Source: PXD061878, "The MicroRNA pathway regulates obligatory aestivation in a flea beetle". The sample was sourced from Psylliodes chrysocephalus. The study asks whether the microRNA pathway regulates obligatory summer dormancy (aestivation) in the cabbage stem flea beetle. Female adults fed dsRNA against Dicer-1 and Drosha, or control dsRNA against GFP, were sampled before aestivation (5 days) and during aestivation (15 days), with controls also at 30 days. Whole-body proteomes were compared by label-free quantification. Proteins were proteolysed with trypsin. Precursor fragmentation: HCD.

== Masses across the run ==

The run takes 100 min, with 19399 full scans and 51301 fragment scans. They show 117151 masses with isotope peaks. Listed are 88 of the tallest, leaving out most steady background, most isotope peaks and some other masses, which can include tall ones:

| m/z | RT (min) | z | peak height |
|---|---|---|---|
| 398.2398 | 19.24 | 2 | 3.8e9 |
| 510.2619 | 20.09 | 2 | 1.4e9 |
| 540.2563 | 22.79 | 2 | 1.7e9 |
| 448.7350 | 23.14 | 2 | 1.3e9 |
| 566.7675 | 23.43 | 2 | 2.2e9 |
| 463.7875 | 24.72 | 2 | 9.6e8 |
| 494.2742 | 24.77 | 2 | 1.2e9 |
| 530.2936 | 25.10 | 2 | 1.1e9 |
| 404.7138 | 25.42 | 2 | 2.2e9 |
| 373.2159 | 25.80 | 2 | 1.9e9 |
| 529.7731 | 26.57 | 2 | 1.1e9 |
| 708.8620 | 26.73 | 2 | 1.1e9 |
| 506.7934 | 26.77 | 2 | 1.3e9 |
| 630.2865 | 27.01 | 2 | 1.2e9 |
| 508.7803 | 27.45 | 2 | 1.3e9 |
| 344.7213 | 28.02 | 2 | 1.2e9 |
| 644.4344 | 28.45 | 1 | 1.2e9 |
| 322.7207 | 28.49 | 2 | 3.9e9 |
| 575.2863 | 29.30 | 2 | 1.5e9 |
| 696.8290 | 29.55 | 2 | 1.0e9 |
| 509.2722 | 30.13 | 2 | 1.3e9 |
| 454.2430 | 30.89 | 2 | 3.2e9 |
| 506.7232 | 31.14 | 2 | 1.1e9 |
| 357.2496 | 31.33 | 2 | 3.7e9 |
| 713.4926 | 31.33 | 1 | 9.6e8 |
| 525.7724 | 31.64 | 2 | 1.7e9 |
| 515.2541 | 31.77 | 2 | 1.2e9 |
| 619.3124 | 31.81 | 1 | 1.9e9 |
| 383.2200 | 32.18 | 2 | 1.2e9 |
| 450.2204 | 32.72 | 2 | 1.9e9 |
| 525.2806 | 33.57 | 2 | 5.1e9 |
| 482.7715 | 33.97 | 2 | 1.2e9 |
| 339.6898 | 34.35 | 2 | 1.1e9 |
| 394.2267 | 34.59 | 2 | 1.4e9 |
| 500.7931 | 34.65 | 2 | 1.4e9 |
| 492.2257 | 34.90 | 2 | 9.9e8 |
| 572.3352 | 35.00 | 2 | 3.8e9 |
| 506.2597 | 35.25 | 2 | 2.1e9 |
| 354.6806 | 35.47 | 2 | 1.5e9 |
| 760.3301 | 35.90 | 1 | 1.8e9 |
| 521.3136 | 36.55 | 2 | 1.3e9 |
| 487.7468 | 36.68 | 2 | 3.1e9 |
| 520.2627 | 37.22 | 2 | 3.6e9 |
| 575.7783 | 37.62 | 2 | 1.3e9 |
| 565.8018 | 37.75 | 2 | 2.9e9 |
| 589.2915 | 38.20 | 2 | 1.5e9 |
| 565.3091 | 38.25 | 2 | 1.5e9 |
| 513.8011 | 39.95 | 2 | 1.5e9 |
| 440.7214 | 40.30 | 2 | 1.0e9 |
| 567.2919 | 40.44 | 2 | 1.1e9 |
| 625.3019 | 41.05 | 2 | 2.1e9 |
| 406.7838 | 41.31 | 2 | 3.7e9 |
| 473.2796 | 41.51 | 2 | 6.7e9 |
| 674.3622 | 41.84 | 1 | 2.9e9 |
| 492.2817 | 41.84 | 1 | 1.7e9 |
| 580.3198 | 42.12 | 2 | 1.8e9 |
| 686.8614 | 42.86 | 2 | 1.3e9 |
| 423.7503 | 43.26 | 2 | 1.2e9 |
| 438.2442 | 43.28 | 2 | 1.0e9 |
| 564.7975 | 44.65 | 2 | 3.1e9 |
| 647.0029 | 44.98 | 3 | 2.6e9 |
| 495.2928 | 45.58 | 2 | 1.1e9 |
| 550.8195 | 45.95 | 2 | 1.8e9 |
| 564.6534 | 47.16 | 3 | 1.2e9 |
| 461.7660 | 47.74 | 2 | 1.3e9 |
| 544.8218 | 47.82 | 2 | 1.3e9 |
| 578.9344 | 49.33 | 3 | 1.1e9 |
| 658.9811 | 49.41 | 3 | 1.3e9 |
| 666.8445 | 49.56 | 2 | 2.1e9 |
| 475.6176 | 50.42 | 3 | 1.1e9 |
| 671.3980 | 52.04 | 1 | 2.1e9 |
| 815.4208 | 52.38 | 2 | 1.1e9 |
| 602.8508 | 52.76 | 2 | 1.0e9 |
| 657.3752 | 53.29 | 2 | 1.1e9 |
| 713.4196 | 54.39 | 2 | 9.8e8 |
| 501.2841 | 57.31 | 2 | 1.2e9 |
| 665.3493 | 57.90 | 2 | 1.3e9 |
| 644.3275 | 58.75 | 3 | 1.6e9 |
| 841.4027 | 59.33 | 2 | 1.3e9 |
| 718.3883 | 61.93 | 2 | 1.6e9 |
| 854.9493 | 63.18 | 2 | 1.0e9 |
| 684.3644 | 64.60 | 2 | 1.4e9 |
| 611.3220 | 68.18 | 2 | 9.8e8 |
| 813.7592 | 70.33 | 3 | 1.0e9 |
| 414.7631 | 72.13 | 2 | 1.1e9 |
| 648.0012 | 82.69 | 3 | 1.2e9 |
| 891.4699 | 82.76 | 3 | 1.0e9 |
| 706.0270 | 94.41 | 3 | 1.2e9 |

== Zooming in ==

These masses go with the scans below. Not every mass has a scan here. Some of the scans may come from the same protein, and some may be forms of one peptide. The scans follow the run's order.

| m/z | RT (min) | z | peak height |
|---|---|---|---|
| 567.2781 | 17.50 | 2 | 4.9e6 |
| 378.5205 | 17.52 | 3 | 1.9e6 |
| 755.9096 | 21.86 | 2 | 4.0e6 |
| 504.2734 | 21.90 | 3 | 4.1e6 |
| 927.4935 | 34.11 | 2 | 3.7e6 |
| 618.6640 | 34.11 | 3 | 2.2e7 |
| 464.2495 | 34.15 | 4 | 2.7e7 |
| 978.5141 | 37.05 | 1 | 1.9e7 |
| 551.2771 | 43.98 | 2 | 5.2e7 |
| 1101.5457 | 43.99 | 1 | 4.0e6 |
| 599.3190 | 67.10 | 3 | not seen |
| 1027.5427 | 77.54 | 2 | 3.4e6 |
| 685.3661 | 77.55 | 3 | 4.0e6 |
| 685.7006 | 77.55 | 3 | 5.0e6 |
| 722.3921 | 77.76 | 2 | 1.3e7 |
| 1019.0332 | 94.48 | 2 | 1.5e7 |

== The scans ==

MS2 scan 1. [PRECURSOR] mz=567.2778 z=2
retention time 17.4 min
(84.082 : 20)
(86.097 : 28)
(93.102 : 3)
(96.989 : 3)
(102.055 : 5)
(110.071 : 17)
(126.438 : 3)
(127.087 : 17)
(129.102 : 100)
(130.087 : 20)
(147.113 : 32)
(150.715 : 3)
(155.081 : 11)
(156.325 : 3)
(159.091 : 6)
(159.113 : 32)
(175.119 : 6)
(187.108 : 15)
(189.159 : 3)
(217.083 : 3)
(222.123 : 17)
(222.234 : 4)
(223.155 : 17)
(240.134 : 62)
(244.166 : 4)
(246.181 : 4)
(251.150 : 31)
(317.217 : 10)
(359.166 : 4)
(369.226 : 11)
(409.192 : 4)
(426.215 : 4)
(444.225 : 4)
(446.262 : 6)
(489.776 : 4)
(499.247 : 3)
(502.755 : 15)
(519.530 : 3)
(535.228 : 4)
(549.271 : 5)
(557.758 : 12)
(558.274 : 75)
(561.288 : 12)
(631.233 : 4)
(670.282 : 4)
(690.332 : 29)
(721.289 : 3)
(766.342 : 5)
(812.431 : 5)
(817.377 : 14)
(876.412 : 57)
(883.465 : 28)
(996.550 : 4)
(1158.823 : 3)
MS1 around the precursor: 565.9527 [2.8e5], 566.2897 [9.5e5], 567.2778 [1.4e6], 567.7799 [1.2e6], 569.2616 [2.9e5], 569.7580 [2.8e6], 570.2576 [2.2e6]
Fragment annotation: 147.113: y(1), 246.181: y(2), 317.217: y(3), 446.262: y(4), 561.288: y(5), 690.332: y(6), 876.412: y(7), 502.755: y(8)^2, 444.225: b(3), 129.102: y(1)-H2O, 130.087: y(1)-NH3, 240.134: b(2)-H2O, 426.215: b(3)-H2O, 670.282: b(5)-H2O, 102.055: a(1), 558.274: parent-H2O^2, 84.082: Imm-K-NH3, 159.091: Imm-W
Leading candidate: EKWEDEAVK
Match confidence: 99%

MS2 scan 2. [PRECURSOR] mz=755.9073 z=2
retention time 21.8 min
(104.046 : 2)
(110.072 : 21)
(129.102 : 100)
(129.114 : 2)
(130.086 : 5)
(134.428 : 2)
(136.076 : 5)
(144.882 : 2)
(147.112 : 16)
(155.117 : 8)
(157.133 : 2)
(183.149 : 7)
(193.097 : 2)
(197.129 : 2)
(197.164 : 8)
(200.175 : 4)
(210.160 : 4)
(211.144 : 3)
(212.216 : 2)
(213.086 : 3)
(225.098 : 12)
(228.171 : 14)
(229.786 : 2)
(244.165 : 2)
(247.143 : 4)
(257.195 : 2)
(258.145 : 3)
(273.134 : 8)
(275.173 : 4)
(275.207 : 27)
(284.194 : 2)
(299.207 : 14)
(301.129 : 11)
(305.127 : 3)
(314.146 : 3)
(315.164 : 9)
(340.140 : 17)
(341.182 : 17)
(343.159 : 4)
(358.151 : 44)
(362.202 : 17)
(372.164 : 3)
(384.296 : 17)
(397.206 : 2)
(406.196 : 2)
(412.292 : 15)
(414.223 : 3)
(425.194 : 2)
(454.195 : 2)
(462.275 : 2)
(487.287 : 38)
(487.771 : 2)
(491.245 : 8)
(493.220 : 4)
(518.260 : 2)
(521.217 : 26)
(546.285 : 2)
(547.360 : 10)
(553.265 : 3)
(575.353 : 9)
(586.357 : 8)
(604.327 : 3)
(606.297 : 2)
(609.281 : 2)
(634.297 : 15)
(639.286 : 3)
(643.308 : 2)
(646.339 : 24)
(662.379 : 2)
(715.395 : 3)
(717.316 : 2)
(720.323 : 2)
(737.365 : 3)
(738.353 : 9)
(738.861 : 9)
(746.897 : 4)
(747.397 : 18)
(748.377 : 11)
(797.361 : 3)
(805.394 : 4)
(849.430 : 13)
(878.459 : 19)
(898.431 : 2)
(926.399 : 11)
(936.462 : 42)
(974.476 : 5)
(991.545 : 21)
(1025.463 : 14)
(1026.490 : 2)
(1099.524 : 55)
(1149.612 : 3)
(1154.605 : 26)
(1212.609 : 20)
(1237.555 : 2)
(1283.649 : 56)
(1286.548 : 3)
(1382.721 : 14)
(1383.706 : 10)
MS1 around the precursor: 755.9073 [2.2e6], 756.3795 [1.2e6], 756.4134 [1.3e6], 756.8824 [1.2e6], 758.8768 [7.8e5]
Fragment annotation: 147.112: y(1), 275.173: y(2), 362.202: y(3), 491.245: y(4), 604.327: y(5), 748.377: y(7), 849.430: y(8), 936.462: y(9), 1099.524: y(10), 1212.609: y(11), 1283.649: y(12), 1382.721: y(13), 228.171: b(2), 299.207: b(3), 412.292: b(4), 575.353: b(5), 662.379: b(6), 1149.612: b(11), 129.102: y(1)-H2O, 130.086: y(1)-NH3, 258.145: y(2)-NH3, 210.160: b(2)-H2O, 211.144: b(2)-NH3, 200.175: a(2), 384.296: a(4), 547.360: a(5), 746.897: parent-H2O^2, 747.397: parent-NH3^2, 284.194: internal VAI, 136.076: Imm-Y
Leading candidate: KVAIYSTGSLESQK
Match confidence: 99%
Probably co-isolated: GYHYIYEVPDKK (2+), giving 275.207: y(2), 358.151: b(3), 487.287: y(4), 521.217: b(4), 586.357: y(5), 634.297: b(5), 715.395: y(6), 797.361: b(6), 878.459: y(7), 926.399: b(7), 991.545: y(8), 1154.605: y(9), 1237.555: b(10)

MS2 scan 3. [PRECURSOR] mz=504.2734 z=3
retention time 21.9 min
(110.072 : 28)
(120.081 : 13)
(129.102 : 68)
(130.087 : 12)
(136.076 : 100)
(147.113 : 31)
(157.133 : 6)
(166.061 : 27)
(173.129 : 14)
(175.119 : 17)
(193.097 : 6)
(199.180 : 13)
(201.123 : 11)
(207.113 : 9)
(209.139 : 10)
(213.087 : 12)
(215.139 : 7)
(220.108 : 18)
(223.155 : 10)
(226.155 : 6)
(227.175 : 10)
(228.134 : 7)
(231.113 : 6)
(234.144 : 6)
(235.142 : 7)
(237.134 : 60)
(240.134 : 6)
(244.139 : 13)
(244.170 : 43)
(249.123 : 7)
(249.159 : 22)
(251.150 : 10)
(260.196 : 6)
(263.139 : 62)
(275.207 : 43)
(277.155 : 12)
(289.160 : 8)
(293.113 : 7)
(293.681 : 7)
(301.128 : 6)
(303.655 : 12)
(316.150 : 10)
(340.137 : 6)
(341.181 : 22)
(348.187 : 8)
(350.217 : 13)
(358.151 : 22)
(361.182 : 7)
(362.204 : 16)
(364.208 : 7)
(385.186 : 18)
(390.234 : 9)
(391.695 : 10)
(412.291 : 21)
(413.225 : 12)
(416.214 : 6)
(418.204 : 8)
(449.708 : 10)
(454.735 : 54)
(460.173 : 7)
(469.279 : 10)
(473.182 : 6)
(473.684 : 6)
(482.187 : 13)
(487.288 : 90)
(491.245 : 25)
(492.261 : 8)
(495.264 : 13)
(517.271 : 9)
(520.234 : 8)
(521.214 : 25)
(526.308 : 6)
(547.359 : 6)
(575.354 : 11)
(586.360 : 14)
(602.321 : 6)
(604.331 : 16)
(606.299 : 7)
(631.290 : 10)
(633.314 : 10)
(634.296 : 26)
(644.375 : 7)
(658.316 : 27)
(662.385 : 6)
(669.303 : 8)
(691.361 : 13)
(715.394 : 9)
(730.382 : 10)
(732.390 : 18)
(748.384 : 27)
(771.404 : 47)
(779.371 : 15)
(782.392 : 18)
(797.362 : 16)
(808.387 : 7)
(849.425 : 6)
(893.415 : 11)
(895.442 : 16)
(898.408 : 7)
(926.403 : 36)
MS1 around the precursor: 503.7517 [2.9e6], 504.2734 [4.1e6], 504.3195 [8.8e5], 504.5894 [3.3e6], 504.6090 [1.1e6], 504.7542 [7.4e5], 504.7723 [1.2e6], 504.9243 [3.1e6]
The same neutral mass as scan 2, in a different charge state and at about the same time. The peaks in common include scan 2's b(5), b(6), y(1), y(3), y(4), y(5), y(7) and y(8).
Fragment annotation: 147.113: y(1), 362.204: y(3), 491.245: y(4), 604.331: y(5), 691.361: y(6), 748.384: y(7), 849.425: y(8), 412.291: b(4), 575.354: b(5), 662.385: b(6), 129.102: y(1)-H2O, 130.087: y(1)-NH3, 416.214: y(8)-H2O^2, 633.314: y(12)-H2O^2, 644.375: b(6)-H2O, 547.359: a(5), 136.076: Imm-Y
Leading candidate: KVAIYSTGSLESQK
Match confidence: 99%
Probably co-isolated: GYHYIYEVPDKK (3+), giving 275.207: y(2), 358.151: b(3), 390.234: y(3), 487.288: y(4), 521.214: b(4), 634.296: b(5), 715.394: y(6), 797.362: b(6), 926.403: b(7)

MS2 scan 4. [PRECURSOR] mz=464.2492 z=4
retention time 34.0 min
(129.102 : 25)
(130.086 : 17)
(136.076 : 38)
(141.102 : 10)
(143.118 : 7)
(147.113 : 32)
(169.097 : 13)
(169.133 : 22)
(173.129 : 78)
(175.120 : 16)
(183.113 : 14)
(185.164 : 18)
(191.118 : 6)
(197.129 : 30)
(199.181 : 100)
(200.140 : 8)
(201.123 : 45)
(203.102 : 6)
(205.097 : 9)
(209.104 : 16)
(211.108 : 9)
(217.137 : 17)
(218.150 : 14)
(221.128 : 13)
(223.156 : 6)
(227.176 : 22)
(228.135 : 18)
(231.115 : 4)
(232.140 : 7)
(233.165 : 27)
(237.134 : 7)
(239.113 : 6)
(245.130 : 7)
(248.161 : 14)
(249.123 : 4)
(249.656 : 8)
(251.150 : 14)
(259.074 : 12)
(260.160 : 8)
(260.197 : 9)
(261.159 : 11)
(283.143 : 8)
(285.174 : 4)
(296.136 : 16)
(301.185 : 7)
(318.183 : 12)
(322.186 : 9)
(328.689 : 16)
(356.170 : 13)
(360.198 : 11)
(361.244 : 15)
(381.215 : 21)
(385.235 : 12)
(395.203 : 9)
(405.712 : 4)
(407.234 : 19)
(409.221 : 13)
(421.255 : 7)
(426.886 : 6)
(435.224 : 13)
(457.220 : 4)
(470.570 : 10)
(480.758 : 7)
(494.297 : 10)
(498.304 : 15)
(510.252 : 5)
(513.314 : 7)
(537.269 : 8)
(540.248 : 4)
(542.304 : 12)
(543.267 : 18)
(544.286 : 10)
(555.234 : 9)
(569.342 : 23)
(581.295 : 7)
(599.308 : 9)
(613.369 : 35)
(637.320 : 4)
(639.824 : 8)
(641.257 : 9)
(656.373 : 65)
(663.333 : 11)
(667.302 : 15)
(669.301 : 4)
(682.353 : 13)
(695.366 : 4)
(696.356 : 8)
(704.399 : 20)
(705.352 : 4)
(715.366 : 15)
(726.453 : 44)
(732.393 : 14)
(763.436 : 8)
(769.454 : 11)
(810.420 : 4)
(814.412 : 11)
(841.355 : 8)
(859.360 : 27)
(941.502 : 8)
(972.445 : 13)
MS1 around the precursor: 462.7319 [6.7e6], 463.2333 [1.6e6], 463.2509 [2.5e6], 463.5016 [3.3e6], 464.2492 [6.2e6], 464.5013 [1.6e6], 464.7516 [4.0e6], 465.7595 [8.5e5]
Fragment annotation: 147.113: y(1), 248.161: y(2), 361.244: y(3), 498.304: y(4), 249.656: y(4)^2, 569.342: y(5), 285.174: y(5)^2, 656.373: y(6), 328.689: y(6)^2, 769.454: y(7), 385.235: y(7)^2, 941.502: y(9), 705.352: y(13)^2, 470.570: y(13)^3, 814.412: y(15)^2, 227.176: b(2), 543.267: b(10)^2, 129.102: y(1)-H2O, 130.086: y(1)-NH3, 696.356: y(13)-H2O^2, 199.181: a(2), 296.136: internal SAH, 322.186: internal AHI, 356.170: internal FAH, 409.221: internal LSAH, 457.220: internal FAHT
Leading candidate: LLFAHTTEGDLSAHITK
Match confidence: 99%

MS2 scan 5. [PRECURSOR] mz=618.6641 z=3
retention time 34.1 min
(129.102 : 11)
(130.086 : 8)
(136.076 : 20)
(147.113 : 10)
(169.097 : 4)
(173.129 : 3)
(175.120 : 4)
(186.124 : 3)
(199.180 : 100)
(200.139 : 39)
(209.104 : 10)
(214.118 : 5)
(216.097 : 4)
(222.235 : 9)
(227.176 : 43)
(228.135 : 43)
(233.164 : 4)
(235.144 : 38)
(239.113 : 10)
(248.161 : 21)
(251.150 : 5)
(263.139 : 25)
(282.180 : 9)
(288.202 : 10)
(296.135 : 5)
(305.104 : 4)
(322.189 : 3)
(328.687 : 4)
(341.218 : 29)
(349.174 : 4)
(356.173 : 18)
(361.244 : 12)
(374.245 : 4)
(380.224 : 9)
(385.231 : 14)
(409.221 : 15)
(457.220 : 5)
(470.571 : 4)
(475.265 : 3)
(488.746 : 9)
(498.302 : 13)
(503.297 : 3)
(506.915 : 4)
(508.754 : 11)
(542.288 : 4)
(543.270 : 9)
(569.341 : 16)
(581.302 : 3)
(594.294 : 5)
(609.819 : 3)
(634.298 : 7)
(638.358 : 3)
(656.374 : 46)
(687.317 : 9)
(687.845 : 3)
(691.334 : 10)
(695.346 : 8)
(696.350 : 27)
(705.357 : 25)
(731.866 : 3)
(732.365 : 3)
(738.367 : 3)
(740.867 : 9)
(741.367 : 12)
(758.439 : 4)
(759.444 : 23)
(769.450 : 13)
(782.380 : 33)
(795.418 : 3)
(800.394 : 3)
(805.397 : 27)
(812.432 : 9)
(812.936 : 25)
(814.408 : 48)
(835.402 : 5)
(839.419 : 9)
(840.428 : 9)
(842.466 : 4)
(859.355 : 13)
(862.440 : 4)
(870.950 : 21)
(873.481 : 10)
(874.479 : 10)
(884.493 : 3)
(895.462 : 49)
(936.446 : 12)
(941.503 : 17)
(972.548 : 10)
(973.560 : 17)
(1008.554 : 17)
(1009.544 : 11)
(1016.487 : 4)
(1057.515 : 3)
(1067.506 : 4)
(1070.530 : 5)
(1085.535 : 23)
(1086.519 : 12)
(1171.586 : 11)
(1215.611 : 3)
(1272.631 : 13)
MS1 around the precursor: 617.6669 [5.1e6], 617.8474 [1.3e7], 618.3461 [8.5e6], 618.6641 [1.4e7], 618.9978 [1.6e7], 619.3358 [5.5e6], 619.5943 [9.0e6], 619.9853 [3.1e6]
The same neutral mass as scan 4, at another charge and at about the same time. Recurring here: that scan's y(5), y(6), y(6)^2, y(7), y(7)^2, y(9), y(13)^2 and y(15)^2.
Fragment annotation: 147.113: y(1), 248.161: y(2), 361.244: y(3), 498.302: y(4), 569.341: y(5), 656.374: y(6), 328.687: y(6)^2, 769.450: y(7), 385.231: y(7)^2, 884.493: y(8), 941.503: y(9), 1070.530: y(10), 1171.586: y(11), 1272.631: y(12), 705.357: y(13)^2, 740.867: y(14)^2, 814.408: y(15)^2, 870.950: y(16)^2, 227.176: b(2), 374.245: b(3), 1085.535: b(10), 543.270: b(10)^2, 129.102: y(1)-H2O, 130.086: y(1)-NH3, 638.358: y(6)-H2O, 696.350: y(13)-H2O^2, 731.866: y(14)-H2O^2, 732.365: y(14)-NH3^2, 805.397: y(15)-H2O^2, 862.440: y(16)-NH3^2, 895.462: b(8)-H2O, 1067.506: b(10)-H2O, 738.367: b(14)-H2O^2, 199.180: a(2), 209.104: internal AH, 239.113: internal HT, 251.150: internal HI, 296.135: internal SAH, 322.189: internal AHI, 356.173: internal FAH, 409.221: internal LSAH, 457.220: internal FAHT, 741.367: y(14)^2 iso1
Leading candidate: LLFAHTTEGDLSAHITK
Match confidence: 99%

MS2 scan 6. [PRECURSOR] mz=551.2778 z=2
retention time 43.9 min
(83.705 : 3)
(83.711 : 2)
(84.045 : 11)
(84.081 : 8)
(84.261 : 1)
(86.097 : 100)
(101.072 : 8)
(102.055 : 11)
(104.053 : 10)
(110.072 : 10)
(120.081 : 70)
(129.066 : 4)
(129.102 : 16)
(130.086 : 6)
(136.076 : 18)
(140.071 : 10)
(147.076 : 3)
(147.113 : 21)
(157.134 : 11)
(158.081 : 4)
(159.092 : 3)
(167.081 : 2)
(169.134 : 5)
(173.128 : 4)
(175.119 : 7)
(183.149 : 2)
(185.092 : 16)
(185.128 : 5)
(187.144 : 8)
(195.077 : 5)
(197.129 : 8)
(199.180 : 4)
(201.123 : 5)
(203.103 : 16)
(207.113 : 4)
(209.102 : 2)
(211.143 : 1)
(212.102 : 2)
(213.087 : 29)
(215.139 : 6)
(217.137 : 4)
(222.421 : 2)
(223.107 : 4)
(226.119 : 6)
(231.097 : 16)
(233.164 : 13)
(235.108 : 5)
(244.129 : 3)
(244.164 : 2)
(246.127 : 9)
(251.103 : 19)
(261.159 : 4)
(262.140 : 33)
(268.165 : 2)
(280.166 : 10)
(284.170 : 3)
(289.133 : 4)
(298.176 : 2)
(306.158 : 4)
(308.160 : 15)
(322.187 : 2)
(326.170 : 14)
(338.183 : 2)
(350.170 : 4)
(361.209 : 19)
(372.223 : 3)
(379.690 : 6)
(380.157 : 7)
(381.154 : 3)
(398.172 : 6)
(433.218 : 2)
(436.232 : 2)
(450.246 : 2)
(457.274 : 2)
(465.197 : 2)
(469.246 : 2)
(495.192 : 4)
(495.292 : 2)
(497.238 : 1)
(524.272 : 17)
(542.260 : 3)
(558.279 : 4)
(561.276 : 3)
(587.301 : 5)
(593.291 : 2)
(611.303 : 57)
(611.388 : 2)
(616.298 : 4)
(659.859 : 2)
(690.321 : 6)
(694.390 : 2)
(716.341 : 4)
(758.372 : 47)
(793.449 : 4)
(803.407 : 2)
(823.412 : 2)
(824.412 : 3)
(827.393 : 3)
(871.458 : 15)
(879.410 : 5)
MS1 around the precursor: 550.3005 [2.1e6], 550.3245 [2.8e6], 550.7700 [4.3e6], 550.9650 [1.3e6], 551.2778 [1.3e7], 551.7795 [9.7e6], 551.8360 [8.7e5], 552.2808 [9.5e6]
Fragment annotation: 147.113: y(1), 262.140: y(2), 361.209: y(3), 524.272: y(4), 611.303: y(5), 306.158: y(5)^2, 758.372: y(6), 379.690: y(6)^2, 871.458: y(7), 436.232: y(7)^2, 231.097: b(2), 129.102: y(1)-H2O, 130.086: y(1)-NH3, 244.129: y(2)-H2O, 593.291: y(5)-H2O, 213.087: b(2)-H2O, 326.170: b(3)-H2O, 102.055: a(1), 203.103: a(2), 187.144: internal TL-CO, 197.129: internal TL-H2O, 207.113: internal FS-CO, 215.139: internal TL, 223.107: internal SY-CO, 233.164: internal LF-CO, 235.108: internal FS, 251.103: internal SY, 261.159: internal LF, 350.170: internal SYV, 398.172: internal FSY, 465.197: internal SYVD, 497.238: internal FSYV, 84.045: Imm-E-H2O, 84.081: Imm-K-NH3, 86.097: Imm-L/I, 120.081: Imm-F, 136.076: Imm-Y
Leading candidate: ETLFSYVDK
Match confidence: 99%

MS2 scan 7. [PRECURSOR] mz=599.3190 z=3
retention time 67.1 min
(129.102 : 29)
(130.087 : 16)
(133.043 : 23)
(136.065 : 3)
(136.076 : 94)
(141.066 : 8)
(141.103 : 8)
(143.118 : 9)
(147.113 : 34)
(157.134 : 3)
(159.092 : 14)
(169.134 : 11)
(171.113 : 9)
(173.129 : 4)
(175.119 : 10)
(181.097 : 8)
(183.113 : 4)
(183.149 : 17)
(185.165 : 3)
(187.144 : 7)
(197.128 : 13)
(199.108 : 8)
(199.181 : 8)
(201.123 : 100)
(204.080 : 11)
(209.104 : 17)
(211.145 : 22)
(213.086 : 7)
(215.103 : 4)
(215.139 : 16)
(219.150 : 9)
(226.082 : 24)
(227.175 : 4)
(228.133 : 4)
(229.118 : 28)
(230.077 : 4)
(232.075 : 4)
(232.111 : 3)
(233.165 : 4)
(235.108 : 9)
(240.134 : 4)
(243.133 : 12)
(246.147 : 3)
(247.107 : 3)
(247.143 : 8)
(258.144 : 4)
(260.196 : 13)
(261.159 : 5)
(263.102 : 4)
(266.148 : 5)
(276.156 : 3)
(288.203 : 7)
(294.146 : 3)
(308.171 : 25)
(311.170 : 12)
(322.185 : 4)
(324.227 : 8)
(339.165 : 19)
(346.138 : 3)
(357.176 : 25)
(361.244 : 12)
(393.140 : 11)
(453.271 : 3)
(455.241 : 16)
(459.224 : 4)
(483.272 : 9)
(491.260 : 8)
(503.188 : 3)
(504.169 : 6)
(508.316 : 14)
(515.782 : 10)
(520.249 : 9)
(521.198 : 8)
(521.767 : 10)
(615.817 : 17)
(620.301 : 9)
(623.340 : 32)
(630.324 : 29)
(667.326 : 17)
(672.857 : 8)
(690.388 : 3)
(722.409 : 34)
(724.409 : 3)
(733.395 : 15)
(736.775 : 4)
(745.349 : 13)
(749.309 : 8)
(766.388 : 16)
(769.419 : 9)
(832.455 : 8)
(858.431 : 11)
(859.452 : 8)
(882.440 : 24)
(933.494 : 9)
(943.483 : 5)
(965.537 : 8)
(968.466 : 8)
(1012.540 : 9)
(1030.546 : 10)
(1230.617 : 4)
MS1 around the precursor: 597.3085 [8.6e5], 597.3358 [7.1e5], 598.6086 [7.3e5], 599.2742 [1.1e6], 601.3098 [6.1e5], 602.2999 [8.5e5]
Fragment annotation: 147.113: y(1), 491.260: y(4), 620.301: y(5), 733.395: y(6), 832.455: y(7), 933.494: y(8), 1030.546: y(9), 515.782: y(9)^2, 209.104: b(2), 308.171: b(3), 455.241: b(4), 667.326: b(6), 766.388: b(7), 129.102: y(1)-H2O, 130.087: y(1)-NH3, 201.123: y(2)-NH3, 1012.540: y(9)-H2O, 459.224: internal VFPD, 159.092: Imm-W
Leading candidate: AHVFPDVPTVLESWAK
Match confidence: 99%
Probably co-isolated: DLQYNDYC(cam)VDFTLK (3+), giving 229.118: b(2), 260.196: y(2), 357.176: b(3), 361.244: y(3), 508.316: y(4), 623.340: y(5), 722.409: y(6), 749.309: b(6), 882.440: y(7)

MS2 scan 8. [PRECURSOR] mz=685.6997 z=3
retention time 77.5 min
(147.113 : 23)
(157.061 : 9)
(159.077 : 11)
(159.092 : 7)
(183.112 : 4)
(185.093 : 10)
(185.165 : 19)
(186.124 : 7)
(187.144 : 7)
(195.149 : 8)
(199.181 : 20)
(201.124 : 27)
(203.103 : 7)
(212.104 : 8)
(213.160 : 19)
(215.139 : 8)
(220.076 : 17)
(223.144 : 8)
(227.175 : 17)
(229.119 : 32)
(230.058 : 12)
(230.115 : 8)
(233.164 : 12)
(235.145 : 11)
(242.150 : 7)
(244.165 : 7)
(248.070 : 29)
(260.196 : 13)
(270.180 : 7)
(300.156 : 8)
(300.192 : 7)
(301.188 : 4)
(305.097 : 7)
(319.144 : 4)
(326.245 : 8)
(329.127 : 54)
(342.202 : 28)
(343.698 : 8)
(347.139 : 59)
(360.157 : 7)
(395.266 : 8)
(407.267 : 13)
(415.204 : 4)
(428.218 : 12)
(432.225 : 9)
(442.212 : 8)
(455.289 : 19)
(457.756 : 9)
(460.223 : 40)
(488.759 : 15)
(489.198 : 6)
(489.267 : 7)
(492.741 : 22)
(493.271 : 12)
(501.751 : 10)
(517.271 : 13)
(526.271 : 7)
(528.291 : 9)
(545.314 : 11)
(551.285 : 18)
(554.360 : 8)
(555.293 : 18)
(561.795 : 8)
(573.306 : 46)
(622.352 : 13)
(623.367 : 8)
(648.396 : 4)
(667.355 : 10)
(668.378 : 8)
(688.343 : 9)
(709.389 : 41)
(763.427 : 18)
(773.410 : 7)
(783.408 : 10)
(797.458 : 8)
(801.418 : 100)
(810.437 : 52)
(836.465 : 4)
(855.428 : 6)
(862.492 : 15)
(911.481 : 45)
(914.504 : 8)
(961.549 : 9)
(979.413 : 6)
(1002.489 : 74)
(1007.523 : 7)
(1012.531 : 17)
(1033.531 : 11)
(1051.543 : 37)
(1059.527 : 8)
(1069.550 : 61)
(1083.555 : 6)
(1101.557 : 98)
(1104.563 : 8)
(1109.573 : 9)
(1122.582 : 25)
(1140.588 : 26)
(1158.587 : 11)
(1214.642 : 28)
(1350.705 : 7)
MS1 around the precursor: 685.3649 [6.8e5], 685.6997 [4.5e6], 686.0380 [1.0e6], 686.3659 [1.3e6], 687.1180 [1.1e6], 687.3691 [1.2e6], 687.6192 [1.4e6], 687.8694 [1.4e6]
Fragment annotation: 147.113: y(1), 260.196: y(2), 407.267: y(3), 622.352: y(5), 709.389: y(6), 810.437: y(7), 911.481: y(8), 1012.531: y(9), 1069.550: y(10), 1140.588: y(11), 248.070: b(2), 347.139: b(3), 460.223: b(4), 573.306: b(5), 801.418: b(7), 914.504: b(8), 1051.543: y(10)-H2O, 526.271: y(10)-H2O^2, 1122.582: y(11)-H2O, 561.795: y(11)-H2O^2, 230.058: b(2)-H2O, 329.127: b(3)-H2O, 442.212: b(4)-H2O, 555.293: b(5)-H2O, 668.378: b(6)-H2O, 783.408: b(7)-H2O, 220.076: a(2), 319.144: a(3), 432.225: a(4), 545.314: a(5), 159.077: internal GT, 185.093: internal TT-H2O, 185.165: internal VL-CO, 199.181: internal LL-CO, 201.124: internal LD-CO, 203.103: internal TT, 212.104: internal AGT-H2O, 213.160: internal VL, 227.175: internal LL, 229.119: internal LD, 230.115: internal AGT, 242.150: internal IAG, 300.156: internal DIA, 300.192: internal SVL, 326.245: internal VLL, 342.202: internal LLD, 455.289: internal LLLD
Leading candidate: C(cam)SVLLLDIAGTTTSNTFLK at M+1
Match confidence: 99%

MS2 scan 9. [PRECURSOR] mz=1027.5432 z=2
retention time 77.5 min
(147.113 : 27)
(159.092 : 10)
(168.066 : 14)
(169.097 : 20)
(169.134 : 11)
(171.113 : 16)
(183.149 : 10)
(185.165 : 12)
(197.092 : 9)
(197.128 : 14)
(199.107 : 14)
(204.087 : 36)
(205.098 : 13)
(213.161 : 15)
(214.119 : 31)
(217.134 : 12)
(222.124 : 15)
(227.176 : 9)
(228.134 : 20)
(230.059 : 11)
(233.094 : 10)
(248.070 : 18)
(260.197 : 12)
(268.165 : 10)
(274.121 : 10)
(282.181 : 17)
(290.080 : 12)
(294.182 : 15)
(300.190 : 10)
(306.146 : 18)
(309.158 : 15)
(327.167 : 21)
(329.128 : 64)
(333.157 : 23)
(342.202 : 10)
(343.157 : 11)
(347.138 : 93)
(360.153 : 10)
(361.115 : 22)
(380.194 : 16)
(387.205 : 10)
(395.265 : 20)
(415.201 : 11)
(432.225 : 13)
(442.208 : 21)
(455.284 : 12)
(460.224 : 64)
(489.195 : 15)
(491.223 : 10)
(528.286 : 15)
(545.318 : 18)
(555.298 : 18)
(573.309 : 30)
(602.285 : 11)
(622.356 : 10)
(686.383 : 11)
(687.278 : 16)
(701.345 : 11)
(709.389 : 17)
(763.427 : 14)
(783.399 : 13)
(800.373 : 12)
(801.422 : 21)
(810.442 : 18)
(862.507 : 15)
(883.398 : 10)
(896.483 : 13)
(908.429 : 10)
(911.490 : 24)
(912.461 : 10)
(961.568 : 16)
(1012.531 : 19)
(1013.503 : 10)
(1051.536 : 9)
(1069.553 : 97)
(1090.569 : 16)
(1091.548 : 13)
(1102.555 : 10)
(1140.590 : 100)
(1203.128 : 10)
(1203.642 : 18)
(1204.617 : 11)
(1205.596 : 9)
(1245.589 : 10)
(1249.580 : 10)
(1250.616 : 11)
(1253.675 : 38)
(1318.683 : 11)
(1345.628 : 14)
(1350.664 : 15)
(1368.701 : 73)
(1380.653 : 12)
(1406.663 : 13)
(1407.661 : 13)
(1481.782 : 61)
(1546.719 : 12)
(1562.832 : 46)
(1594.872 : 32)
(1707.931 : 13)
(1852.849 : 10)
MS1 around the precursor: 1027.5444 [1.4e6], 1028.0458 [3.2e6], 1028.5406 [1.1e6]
Fragment annotation: 147.113: y(1), 260.197: y(2), 622.356: y(5), 709.389: y(6), 810.442: y(7), 911.490: y(8), 1012.531: y(9), 1069.553: y(10), 1140.590: y(11), 1253.675: y(12), 1368.701: y(13), 1481.782: y(14), 1594.872: y(15), 248.070: b(2), 347.138: b(3), 460.224: b(4), 573.309: b(5), 686.383: b(6), 801.422: b(7), 1051.536: y(10)-H2O, 230.059: b(2)-H2O, 329.128: b(3)-H2O, 442.208: b(4)-H2O, 555.298: b(5)-H2O, 783.399: b(7)-H2O, 896.483: b(8)-H2O, 432.225: a(4), 185.165: internal VL-CO, 213.161: internal VL, 227.176: internal LL, 282.181: internal SVL-H2O, 300.190: internal SVL, 342.202: internal LLD, 455.284: internal LLLD
Leading candidate: C(cam)SVLLLDIAGTTTSNTFLK
Match confidence: 99%

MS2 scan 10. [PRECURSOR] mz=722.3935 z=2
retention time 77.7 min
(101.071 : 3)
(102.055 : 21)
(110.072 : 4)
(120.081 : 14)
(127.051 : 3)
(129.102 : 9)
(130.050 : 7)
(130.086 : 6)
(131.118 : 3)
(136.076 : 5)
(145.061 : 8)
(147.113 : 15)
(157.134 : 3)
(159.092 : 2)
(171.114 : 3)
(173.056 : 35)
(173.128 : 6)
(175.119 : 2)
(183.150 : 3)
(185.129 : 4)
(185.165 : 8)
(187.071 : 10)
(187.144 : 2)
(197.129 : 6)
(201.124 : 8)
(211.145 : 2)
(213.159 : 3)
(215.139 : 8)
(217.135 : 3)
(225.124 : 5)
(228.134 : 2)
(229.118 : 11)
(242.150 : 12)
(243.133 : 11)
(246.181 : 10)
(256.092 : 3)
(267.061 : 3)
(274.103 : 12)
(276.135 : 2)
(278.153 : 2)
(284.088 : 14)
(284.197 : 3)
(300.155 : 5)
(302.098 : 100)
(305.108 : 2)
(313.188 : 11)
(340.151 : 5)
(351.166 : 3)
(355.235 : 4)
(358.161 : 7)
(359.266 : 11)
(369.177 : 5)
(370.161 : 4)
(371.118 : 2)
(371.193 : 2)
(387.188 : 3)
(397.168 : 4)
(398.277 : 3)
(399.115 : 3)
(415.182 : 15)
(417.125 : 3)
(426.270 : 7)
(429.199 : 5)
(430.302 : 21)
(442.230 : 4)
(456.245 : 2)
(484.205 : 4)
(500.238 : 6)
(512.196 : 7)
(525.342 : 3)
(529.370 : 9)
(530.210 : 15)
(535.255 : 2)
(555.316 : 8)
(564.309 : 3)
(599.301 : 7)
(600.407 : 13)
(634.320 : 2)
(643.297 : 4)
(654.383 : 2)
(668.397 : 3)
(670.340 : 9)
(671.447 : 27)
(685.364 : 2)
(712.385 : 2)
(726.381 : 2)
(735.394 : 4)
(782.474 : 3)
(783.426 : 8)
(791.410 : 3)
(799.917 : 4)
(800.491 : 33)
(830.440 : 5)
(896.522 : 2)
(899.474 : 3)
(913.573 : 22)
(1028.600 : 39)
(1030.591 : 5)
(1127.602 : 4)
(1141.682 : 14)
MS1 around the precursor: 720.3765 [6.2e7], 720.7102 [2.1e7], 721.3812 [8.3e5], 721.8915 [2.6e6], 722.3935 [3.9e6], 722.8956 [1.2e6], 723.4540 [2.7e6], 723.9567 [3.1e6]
Fragment annotation: 147.113: y(1), 246.181: y(2), 359.266: y(3), 430.302: y(4), 529.370: y(5), 600.407: y(6), 671.447: y(7), 800.491: y(8), 913.573: y(9), 1028.600: y(10), 1141.682: y(11), 173.056: b(2), 302.098: b(3), 415.182: b(4), 530.210: b(5), 643.297: b(6), 129.102: y(1)-H2O, 130.086: y(1)-NH3, 782.474: y(8)-H2O, 284.088: b(3)-H2O, 397.168: b(4)-H2O, 512.196: b(5)-H2O, 145.061: a(2), 274.103: a(3), 387.188: a(4), 157.134: internal AL-CO, 171.114: internal AV, 185.129: internal AL, 185.165: internal LV-CO, 187.071: internal GE, 201.124: internal LD-CO, 213.159: internal LV, 215.139: internal EL-CO, 225.124: internal EL-H2O, 229.118: internal LD, 242.150: internal AAV, 243.133: internal EL, 284.197: internal VAL, 300.155: internal GEL, 313.188: internal AAVA, 340.151: internal ELD-H2O, 355.235: internal AVAL, 358.161: internal ELD, 371.193: internal EAAV, 429.199: internal DLEA, 102.055: Imm-E
Leading candidate: DGELDLEAAVALVK at M+1
Match confidence: 99%

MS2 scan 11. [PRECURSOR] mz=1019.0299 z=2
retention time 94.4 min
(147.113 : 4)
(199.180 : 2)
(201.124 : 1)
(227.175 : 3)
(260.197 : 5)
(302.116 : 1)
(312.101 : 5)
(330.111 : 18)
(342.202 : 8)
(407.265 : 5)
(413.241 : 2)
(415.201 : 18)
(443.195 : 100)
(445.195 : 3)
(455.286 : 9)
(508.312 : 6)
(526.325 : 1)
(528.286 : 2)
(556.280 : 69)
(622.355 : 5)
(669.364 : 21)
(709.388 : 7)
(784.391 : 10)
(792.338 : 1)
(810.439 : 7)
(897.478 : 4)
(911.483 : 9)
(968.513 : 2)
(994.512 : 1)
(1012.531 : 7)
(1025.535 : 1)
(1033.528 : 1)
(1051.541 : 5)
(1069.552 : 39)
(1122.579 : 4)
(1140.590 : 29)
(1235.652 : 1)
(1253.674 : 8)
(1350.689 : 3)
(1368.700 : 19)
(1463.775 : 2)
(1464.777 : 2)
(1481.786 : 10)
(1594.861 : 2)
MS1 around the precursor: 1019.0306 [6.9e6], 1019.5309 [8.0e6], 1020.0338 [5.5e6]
Compared with scan 9, this peptide measures about 17.03 Da lighter. The peaks in common include that scan's y(8), y(9), y(10), y(11), y(12), y(13), y(14) and y(15). Shifted by that mass: scan 9's b(3) to 330.111, b(4) to 443.195, b(5) to 556.280, b(6) to 669.364, b(7) to 784.391.
Fragment annotation: 147.113: y(1), 260.197: y(2), 407.265: y(3), 508.312: y(4), 622.355: y(5), 709.388: y(6), 810.439: y(7), 911.483: y(8), 1012.531: y(9), 1069.552: y(10), 1140.590: y(11), 1253.674: y(12), 1368.700: y(13), 1481.786: y(14), 1594.861: y(15), 330.111: b(3), 443.195: b(4), 556.280: b(5), 669.364: b(6), 784.391: b(7), 897.478: b(8), 968.513: b(9), 1025.535: b(10), 994.512: y(9)-H2O, 1051.541: y(10)-H2O, 1122.579: y(11)-H2O, 1235.652: y(12)-H2O, 1350.689: y(13)-H2O, 1463.775: y(14)-H2O, 312.101: b(3)-H2O, 302.116: a(3), 415.201: a(4), 528.286: a(5), 199.180: internal LL-CO, 227.175: internal LL, 342.202: internal LLD, 413.241: internal LDIA, 455.286: internal LLLD, 1464.777: y(14)-H2O iso1
Leading candidate: C(pyrocam)SVLLLDIAGTTTSNTFLK
Match confidence: 70%

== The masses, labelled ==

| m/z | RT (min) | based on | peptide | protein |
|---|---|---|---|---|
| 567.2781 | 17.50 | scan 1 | EKWEDEAVK | Enolase-phosphatase E1 (A0A9P0GIT0) |
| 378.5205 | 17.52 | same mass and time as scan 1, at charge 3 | EKWEDEAVK | Enolase-phosphatase E1 (A0A9P0GIT0) |
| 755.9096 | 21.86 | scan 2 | KVAIYSTGSLESQK | Enolase-phosphatase E1 (A0A9P0GIT0) |
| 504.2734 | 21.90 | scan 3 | KVAIYSTGSLESQK | Enolase-phosphatase E1 (A0A9P0GIT0) |
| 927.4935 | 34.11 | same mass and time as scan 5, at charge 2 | LLFAHTTEGDLSAHITK | Enolase-phosphatase E1 (A0A9P0GIT0) |
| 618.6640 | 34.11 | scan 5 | LLFAHTTEGDLSAHITK | Enolase-phosphatase E1 (A0A9P0GIT0) |
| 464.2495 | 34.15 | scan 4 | LLFAHTTEGDLSAHITK | Enolase-phosphatase E1 (A0A9P0GIT0) |
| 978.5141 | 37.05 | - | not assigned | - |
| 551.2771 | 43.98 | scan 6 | ETLFSYVDK | Enolase-phosphatase E1 (A0A9P0GIT0) |
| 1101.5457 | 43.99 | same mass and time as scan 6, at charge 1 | ETLFSYVDK | Enolase-phosphatase E1 (A0A9P0GIT0) |
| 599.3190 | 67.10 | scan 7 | AHVFPDVPTVLESWAK | Enolase-phosphatase E1 (A0A9P0GIT0) |
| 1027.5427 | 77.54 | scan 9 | C(cam)SVLLLDIAGTTTSNTFLK | Enolase-phosphatase E1 (A0A9P0GIT0) |
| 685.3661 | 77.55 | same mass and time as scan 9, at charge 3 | C(cam)SVLLLDIAGTTTSNTFLK | Enolase-phosphatase E1 (A0A9P0GIT0) |
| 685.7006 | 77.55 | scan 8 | C(cam)SVLLLDIAGTTTSNTFLK at M+1 | Enolase-phosphatase E1 (A0A9P0GIT0) |
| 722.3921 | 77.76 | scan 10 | DGELDLEAAVALVK at M+1 | Enolase-phosphatase E1 (A0A9P0GIT0) |
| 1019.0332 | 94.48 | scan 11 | C(pyrocam)SVLLLDIAGTTTSNTFLK (uncertain) | Enolase-phosphatase E1 (A0A9P0GIT0), if the peptide is right |

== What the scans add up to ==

- Scans 1, 2, 3, 4, 5, 6, 7, 8, 9 and 10: 7 peptides of Enolase-phosphatase E1 (PSYICH_LOCUS10819, A0A9P0GIT0). These scans cover residues 15-42, 50-58, 66-79, 110-125 and 128-158 of its 762 residues. Scan 11 may belong here too.